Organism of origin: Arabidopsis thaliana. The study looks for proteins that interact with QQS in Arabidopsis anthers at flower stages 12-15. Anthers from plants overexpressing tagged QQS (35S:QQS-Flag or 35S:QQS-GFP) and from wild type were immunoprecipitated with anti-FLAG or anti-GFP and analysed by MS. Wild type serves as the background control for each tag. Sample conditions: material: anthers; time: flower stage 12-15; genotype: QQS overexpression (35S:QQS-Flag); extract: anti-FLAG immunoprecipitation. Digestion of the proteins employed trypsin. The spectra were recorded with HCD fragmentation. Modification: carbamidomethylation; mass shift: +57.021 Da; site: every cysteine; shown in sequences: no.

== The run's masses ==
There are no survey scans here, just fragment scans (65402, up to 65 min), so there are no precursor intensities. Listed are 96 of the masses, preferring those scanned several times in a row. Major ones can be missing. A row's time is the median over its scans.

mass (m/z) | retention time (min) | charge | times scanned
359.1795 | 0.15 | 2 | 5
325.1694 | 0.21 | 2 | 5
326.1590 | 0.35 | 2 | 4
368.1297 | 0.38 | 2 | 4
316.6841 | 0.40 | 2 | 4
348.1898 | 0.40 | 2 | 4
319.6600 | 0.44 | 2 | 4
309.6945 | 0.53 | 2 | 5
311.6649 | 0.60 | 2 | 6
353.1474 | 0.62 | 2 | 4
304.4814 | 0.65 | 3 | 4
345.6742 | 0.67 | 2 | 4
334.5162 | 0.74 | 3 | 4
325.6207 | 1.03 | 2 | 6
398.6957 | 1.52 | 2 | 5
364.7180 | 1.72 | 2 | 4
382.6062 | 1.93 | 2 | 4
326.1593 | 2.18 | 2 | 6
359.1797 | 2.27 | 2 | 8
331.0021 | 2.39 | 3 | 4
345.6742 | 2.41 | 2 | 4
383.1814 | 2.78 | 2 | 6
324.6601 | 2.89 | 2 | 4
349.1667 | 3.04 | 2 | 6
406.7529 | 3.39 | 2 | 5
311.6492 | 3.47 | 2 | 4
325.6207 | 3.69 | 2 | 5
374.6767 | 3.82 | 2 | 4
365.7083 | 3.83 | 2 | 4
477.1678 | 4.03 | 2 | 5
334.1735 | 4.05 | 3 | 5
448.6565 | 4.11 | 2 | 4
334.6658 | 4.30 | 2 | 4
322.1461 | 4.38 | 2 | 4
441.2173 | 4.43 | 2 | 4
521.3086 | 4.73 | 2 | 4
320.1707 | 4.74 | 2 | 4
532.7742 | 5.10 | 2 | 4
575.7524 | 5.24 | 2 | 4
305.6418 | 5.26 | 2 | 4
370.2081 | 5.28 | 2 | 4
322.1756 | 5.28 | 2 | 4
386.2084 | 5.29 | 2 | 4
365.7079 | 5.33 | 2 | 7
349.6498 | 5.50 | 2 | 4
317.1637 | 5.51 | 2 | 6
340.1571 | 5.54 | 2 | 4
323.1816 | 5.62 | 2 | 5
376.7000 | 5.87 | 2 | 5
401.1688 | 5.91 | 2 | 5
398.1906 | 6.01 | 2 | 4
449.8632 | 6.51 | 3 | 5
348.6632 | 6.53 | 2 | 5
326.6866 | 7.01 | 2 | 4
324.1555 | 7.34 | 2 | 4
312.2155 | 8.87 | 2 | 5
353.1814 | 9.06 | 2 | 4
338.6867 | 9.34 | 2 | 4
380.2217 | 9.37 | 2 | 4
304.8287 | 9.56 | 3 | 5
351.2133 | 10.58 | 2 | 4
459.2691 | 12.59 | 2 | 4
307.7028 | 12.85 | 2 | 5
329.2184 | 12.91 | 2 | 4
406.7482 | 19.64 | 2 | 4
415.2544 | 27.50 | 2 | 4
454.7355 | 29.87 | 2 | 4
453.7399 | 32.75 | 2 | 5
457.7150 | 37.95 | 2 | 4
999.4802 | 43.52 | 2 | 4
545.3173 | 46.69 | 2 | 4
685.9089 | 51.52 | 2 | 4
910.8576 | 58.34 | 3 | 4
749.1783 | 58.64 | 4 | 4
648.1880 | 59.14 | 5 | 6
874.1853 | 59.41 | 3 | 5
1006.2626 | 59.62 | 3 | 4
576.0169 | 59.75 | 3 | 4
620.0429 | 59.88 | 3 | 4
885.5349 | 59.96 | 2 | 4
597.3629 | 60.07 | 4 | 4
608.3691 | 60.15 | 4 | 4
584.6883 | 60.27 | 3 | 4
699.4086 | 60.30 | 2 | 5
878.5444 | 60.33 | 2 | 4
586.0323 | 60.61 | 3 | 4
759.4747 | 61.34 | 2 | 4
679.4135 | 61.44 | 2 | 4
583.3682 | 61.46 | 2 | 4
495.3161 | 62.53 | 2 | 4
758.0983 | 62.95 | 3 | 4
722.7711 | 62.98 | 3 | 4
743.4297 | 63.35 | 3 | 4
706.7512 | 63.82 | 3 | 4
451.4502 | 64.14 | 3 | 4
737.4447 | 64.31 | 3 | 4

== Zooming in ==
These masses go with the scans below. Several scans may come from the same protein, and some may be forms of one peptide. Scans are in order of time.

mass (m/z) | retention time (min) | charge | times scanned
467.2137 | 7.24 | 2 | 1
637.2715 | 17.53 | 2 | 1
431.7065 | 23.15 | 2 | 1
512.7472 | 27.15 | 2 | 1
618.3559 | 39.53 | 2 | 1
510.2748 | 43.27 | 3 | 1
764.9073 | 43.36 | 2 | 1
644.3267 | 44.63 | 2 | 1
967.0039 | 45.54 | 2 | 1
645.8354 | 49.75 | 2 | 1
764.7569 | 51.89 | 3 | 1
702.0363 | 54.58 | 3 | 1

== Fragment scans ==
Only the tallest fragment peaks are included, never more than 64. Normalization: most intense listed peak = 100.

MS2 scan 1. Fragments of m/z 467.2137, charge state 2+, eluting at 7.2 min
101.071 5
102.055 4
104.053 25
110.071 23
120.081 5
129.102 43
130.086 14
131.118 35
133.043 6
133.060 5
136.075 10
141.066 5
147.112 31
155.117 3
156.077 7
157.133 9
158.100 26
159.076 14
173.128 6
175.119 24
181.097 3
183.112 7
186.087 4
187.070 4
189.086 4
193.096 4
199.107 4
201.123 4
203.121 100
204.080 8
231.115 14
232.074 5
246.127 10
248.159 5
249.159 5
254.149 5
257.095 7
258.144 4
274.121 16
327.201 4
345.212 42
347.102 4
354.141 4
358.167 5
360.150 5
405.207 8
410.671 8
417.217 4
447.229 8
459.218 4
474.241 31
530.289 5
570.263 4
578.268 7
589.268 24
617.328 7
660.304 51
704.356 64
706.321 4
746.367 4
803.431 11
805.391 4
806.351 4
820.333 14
Assigned peaks: y1 = 175.119, y4 = 417.217, y5 = 474.241, y6 = 589.268, y7 = 660.304, y8 = 820.333, y8(2+) = 410.671, b2 = 274.121, a2 = 246.127, int(GGA) = 186.087, int(CAD) = 347.102, imm C(cam) = 133.043
Peptide: LCADGGANR - 99%
Protein: hypothetical protein (AT9943_LOCUS170, A0A7G2DS10) (or a close relative)

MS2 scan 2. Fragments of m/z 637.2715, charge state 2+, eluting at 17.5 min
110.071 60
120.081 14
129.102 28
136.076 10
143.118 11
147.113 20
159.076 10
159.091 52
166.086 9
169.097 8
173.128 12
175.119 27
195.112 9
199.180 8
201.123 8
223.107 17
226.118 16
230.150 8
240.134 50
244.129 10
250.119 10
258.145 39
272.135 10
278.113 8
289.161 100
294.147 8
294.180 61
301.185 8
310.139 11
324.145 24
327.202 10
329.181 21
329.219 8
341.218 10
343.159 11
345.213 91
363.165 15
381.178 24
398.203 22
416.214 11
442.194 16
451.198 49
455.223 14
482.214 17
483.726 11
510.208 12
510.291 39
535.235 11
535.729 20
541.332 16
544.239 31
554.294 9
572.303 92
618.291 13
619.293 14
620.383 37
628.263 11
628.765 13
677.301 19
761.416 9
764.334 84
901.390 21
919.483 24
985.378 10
Assigned peaks: y1 = 175.119, y2 = 289.161, y5 = 677.301, y6 = 764.334, y7 = 901.390, y7(2+) = 451.198, y8(2+) = 544.239, b4 = 510.208, b8 = 985.378, y2-17 = 272.135, y7-18(2+) = 442.194, y8-18(2+) = 535.235, y8-17(2+) = 535.729, a2 = 159.076, a4 = 482.214, precursor-18(2+) = 628.263, int(LDN) = 343.159, imm H = 110.071, imm W = 159.091, precursor-18(2+) isotope = 628.765
Peptide: ADWHSCLDNR - 99%
Protein: Aconitate hydratase 1 (ACO1, Q42560)

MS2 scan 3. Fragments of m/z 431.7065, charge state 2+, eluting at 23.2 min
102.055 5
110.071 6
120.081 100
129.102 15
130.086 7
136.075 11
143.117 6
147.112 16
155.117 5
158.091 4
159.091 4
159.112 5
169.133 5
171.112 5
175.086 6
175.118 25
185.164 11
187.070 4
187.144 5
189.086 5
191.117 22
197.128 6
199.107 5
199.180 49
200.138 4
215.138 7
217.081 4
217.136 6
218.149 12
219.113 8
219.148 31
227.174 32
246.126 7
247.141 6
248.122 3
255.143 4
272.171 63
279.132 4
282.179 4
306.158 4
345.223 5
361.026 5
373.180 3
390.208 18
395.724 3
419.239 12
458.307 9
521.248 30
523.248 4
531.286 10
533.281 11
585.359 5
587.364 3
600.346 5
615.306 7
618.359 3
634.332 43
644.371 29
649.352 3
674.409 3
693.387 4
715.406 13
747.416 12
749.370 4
Assigned peaks: y1 = 175.118, y3 = 419.239, y4 = 533.281, y6 = 749.370, y1-17 = 158.091, imm E = 102.055, imm F = 120.081
Peptide: [Acetyl]-ASENPFR - 85%; or [Acetyl]-ASENFPR - 10%
The order of two neighbouring residues is in doubt.
Protein: Aconitate hydratase 1 (ACO1, Q42560)

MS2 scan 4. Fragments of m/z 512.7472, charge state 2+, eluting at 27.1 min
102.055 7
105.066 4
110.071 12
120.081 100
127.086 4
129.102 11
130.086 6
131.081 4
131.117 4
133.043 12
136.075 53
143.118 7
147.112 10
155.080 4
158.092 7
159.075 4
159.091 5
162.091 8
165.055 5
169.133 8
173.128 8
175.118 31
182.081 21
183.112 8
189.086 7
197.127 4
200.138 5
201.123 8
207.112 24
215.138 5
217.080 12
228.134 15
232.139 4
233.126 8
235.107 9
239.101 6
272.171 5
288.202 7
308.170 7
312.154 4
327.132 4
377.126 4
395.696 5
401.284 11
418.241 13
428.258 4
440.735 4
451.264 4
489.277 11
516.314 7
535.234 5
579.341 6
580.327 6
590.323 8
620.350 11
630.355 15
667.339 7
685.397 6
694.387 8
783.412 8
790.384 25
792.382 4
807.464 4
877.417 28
Assigned peaks: y1 = 175.118, y2 = 288.202, y3 = 401.284, y4 = 516.314, y5 = 630.355, y6 = 790.384, y6(2+) = 395.696, y7 = 877.417, b2 = 235.107, y1-17 = 158.092, b3-18 = 377.126, a2 = 207.112, imm F = 120.081, imm C(cam) = 133.043
Peptide: FSCNDLLR - 99%
Protein: N-terminal acetyltransferase B complex catalytic subunit NAA20 (NAA20, Q8LGI8)

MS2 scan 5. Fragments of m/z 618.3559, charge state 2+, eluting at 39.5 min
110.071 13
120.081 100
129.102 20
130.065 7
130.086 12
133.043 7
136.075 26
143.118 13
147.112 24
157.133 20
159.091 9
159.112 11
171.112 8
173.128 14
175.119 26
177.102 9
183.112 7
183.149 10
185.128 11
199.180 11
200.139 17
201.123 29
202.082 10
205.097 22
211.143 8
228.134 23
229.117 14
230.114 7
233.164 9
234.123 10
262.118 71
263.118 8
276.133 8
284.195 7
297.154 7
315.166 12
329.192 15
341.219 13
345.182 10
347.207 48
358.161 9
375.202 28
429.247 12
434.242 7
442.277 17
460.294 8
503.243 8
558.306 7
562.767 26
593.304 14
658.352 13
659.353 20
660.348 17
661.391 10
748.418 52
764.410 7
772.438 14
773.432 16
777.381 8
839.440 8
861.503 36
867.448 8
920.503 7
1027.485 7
Assigned peaks: y1 = 147.112, y6 = 661.391, y7 = 748.418, y8 = 861.503, b2 = 205.097, b3 = 262.118, b4 = 375.202, y1-18 = 129.102, y1-17 = 130.086, b7-18 = 658.352, a2 = 177.102, a3 = 234.123, a4 = 347.207, int(GGL) = 228.134, int(GLI) = 284.195, int(SNL-18) = 297.154, int(SNL) = 315.166, int(GGLI) = 341.219, imm F = 120.081
Peptide: FGGLISTSNLVK - 99%
Protein: hypothetical protein (AT9943_LOCUS170, A0A7G2DS10) (or a close relative)

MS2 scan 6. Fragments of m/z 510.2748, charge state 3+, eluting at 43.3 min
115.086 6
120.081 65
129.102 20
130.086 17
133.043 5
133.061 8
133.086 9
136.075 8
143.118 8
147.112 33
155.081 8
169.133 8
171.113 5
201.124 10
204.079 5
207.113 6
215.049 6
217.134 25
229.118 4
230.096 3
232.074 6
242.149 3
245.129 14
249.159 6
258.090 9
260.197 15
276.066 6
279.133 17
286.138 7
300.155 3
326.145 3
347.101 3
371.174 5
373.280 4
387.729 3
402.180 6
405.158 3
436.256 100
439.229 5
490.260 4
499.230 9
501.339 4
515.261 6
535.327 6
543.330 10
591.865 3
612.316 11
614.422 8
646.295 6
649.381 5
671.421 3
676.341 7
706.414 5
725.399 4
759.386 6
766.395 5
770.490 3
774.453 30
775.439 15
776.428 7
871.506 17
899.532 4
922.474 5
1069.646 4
Assigned peaks: y1 = 147.112, y2 = 260.197, y4 = 543.330, y5 = 671.421, y6 = 770.490, y7 = 899.532, y9 = 1069.646, y9(2+) = 535.327, y10(2+) = 591.865, y11(2+) = 649.381, b2 = 232.074, b3 = 347.101, y1-18 = 129.102, y1-17 = 130.086, a2 = 204.079, imm C(cam) = 133.043
Peptide: ACDLGLEVKPWIK - 90%
Protein: Aconitate hydratase 1 (ACO1, Q42560)
Probable co-eluting peptide: FPCIQIIK (2+), giving b2 = 245.129, y3 = 373.280, b3 = 405.158, y4 = 501.339, y5 = 614.422, b6 = 759.386, y6 = 774.453, y7 = 871.506

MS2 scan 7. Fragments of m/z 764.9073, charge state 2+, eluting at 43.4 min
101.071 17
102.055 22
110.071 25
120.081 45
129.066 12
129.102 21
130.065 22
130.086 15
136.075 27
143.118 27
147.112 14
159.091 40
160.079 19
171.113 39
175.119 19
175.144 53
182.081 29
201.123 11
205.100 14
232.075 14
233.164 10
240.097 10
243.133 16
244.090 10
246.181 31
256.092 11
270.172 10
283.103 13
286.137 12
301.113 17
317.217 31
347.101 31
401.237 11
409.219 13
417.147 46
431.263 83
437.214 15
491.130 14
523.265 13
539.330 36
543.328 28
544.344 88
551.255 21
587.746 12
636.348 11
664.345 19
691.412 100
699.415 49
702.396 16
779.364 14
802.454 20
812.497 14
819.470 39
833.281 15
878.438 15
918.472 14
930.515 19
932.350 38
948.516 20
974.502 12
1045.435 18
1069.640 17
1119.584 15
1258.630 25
Same neutral mass as scan 6, in a different charge state and at about the same time. Shared peaks include scan 6's b2, b3, y1, y4 and y9.
Assigned peaks: y1 = 147.112, y4 = 543.328, y9 = 1069.640, b2 = 232.075, b3 = 347.101, y1-18 = 129.102, y1-17 = 130.086, imm E = 102.055, imm W = 159.091
Peptide: ACDLGLEVKPWIK - 65%; or GIVDSEDLPLNISR with an M+1 precursor - 15%; or anything else - 20%
Another sequence also explains some of the peaks.
Protein: Aconitate hydratase 1 (ACO1, Q42560), if the peptide is right

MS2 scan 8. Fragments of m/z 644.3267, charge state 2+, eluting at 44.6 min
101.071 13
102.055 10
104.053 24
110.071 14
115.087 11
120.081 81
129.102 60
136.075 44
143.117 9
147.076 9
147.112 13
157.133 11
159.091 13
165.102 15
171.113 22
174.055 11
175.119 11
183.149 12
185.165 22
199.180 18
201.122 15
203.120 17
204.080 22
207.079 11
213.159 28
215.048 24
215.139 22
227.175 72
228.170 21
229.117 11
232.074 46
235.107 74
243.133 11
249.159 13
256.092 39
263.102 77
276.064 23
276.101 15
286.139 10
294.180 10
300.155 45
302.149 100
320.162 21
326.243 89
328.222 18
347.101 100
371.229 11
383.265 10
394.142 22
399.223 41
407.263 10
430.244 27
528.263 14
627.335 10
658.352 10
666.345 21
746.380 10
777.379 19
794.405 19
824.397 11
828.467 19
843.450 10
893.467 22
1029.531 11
Compared with scan 6, the neutral mass is about 241.16 Da lighter. The peaks in common include that scan's b2 and b3. Moved by the same mass: that scan's y7 to 658.352 (y5 here).
Assigned peaks: y2 = 302.149, y3 = 430.244, y5 = 658.352, b2 = 232.074, b3 = 347.101, a2 = 204.080, int(DLG) = 286.139, int(GLE) = 300.155, int(DLGL) = 399.223, imm E = 102.055, imm W = 159.091
Peptide: ACDLGLEVKPW - 99%
Protein: Aconitate hydratase 1 (ACO1, Q42560)

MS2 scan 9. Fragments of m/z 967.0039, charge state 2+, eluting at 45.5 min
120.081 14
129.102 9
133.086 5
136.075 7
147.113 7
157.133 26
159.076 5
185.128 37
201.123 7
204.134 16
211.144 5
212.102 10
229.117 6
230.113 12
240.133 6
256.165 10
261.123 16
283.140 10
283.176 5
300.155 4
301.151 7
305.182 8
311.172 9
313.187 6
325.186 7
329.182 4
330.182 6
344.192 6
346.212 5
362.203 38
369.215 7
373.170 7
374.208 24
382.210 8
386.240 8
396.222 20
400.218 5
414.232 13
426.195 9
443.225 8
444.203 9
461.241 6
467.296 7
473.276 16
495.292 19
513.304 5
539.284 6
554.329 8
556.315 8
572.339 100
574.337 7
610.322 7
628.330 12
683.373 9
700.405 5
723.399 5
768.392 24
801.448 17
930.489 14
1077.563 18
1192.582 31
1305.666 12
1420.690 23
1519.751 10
Assigned peaks: y1 = 147.113, y2 = 204.134, y3 = 305.182, y4 = 362.203, y6 = 572.339, y7 = 700.405, y8 = 801.448, y9 = 930.489, y10 = 1077.563, y10(2+) = 539.284, y11 = 1192.582, y12 = 1305.666, y13 = 1420.690, y14 = 1519.751, b2 = 185.128, b3 = 256.165, b4 = 313.187, b5 = 414.232, b6 = 513.304, b7 = 628.330, y1-18 = 129.102, y4-18 = 344.192, y6-18 = 554.329, y7-17 = 683.373, b5-18 = 396.222, b6-18 = 495.292, b7-18 = 610.322, b8-18 = 723.399, a2 = 157.133, a5 = 386.240, int(GT) = 159.076, int(TV) = 201.123, int(PI) = 211.144, int(TQ-18) = 212.102, int(DI) = 229.117, int(TQ) = 230.113, int(AGTV) = 329.182, int(PIGT) = 369.215, int(GTVD) = 373.170, imm F = 120.081
Peptide: ALAGTVDIDFETQPIGTGK - 99%
Protein: Aconitate hydratase 1 (ACO1, Q42560)

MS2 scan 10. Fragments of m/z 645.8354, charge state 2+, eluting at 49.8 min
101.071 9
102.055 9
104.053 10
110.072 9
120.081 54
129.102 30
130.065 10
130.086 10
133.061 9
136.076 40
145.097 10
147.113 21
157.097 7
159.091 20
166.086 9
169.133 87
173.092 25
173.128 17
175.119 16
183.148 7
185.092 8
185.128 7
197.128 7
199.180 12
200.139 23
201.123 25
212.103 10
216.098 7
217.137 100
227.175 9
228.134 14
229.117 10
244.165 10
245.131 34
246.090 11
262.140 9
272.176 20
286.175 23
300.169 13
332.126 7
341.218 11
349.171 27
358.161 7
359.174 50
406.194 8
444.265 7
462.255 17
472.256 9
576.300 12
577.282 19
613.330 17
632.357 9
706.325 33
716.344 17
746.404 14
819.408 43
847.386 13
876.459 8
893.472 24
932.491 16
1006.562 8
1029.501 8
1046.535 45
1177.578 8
Assigned peaks: y1 = 147.113, y2 = 262.140, y3 = 349.171, y4 = 462.255, y5 = 577.282, y6 = 706.325, y7 = 819.408, y8 = 932.491, y9 = 1046.535, y10 = 1177.578, b2 = 245.131, b3 = 359.174, b4 = 472.256, y1-18 = 129.102, y1-17 = 130.086, y9-17 = 1029.501, a2 = 217.137, a4 = 444.265, int(NLL) = 341.218, int(LED) = 358.161, imm E = 102.055, imm M = 104.053
Peptide: LMNLLEDISDK - 99%
Protein: N-terminal acetyltransferase B complex catalytic subunit NAA20 (NAA20, Q8LGI8)
Probable co-eluting peptide: TALLFVAGLGSDK (2+), giving b2 = 173.092, b3 = 286.175, y4 = 406.194, y6 = 576.300, y8 = 746.404, y9 = 893.472, y10 = 1006.562

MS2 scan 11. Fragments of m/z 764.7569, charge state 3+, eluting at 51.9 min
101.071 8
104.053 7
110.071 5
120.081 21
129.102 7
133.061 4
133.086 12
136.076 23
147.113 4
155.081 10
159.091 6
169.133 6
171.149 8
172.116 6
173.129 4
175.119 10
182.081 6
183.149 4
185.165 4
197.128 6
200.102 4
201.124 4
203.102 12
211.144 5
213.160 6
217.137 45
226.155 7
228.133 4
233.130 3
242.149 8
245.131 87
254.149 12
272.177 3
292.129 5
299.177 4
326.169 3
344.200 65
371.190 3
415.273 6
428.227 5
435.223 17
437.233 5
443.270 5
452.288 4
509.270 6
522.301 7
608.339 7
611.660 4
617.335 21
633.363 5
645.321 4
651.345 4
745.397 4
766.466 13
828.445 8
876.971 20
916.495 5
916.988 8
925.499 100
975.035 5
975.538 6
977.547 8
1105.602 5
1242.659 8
Assigned peaks: y1 = 175.119, y4 = 522.301, y5 = 651.345, y8 = 977.547, y9 = 1105.602, y10 = 1242.659, y15(2+) = 828.445, y16(2+) = 876.971, y17(2+) = 925.499, y18(2+) = 975.035, b2 = 245.131, b3 = 344.200, b4 = 443.270, y17-18(2+) = 916.495, y17-17(2+) = 916.988, a2 = 217.137, a4 = 415.273, int(PG) = 155.081, int(VP-28) = 169.133, int(LV-28) = 185.165, int(VP) = 197.128, int(LV) = 213.160, int(QV) = 228.133, int(PPGSGI) = 509.270, imm Q = 101.071, imm M = 104.053, imm H = 110.071, imm Y = 136.076, y18(2+) isotope = 975.538
Peptide: MLVVPPGSGIVHQVNLEYLAR - 99%
Protein: Aconitate hydratase 1 (ACO1, Q42560)

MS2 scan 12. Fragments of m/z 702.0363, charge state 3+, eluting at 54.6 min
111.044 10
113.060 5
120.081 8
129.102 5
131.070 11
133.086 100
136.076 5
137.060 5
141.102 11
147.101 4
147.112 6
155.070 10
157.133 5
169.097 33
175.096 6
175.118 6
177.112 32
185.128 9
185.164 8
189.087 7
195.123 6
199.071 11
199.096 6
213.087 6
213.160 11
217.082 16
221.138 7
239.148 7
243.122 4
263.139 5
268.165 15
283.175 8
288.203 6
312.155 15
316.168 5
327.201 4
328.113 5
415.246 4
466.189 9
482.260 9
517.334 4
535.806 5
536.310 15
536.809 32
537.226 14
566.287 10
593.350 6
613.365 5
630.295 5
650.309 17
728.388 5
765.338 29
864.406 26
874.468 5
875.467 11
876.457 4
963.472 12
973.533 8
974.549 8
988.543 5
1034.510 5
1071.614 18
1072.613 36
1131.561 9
Assigned peaks: y1 = 175.118, y3 = 466.189, y4 = 537.226, y5 = 650.309, y6 = 765.338, y7 = 864.406, y8 = 963.472, y9 = 1034.510, y10 = 1131.561, y10(2+) = 566.287, b2 = 213.160, b8 = 874.468, b9 = 973.533, a2 = 185.164, int(VPA) = 268.165, int(PAVVD) = 482.260, imm F = 120.081
Peptide: VLLQDFTGVPAVVDLACMR - 99%
Protein: Aconitate hydratase 1 (ACO1, Q42560) (or a close relative)

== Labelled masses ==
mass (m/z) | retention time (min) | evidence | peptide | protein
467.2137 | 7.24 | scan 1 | LCADGGANR | hypothetical protein (A0A7G2DS10) (or a close relative)
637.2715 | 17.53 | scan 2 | ADWHSCLDNR | ACO1
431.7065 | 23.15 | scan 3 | [Acetyl]-ASENPFR | ACO1
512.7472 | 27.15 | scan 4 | FSCNDLLR | NAA20
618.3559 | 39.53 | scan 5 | FGGLISTSNLVK | hypothetical protein (A0A7G2DS10) (or a close relative)
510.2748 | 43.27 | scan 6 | ACDLGLEVKPWIK | ACO1
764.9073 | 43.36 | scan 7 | ACDLGLEVKPWIK (uncertain) | ACO1, if the peptide is right
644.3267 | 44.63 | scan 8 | ACDLGLEVKPW | ACO1
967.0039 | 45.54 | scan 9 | ALAGTVDIDFETQPIGTGK | ACO1
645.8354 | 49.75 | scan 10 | LMNLLEDISDK | NAA20
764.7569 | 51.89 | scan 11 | MLVVPPGSGIVHQVNLEYLAR | ACO1
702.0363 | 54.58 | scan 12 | VLLQDFTGVPAVVDLACMR | ACO1 (or a close relative)

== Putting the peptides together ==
- Scans 1 and 5: 2 peptides of hypothetical protein (AT9943_LOCUS170, A0A7G2DS10). These scans cover residues 1277-1285 and 1356-1367 of its 1397 residues. Each could also come from a close relative.
- Scans 2, 3, 6, 8, 9, 11 and 12: 7 peptides of Aconitate hydratase 1 (ACO1, Q42560). These scans cover residues 2-8, 87-105, 171-191, 391-400, 460-472 and 565-583 of its 898 residues. 1 of the peptides could also come from a close relative. Scan 7 may belong here too.
- Scans 4 and 10: 2 peptides of N-terminal acetyltransferase B complex catalytic subunit NAA20 (NAA20, Q8LGI8). These scans cover residues 7-14 and 90-100 of its 174 residues.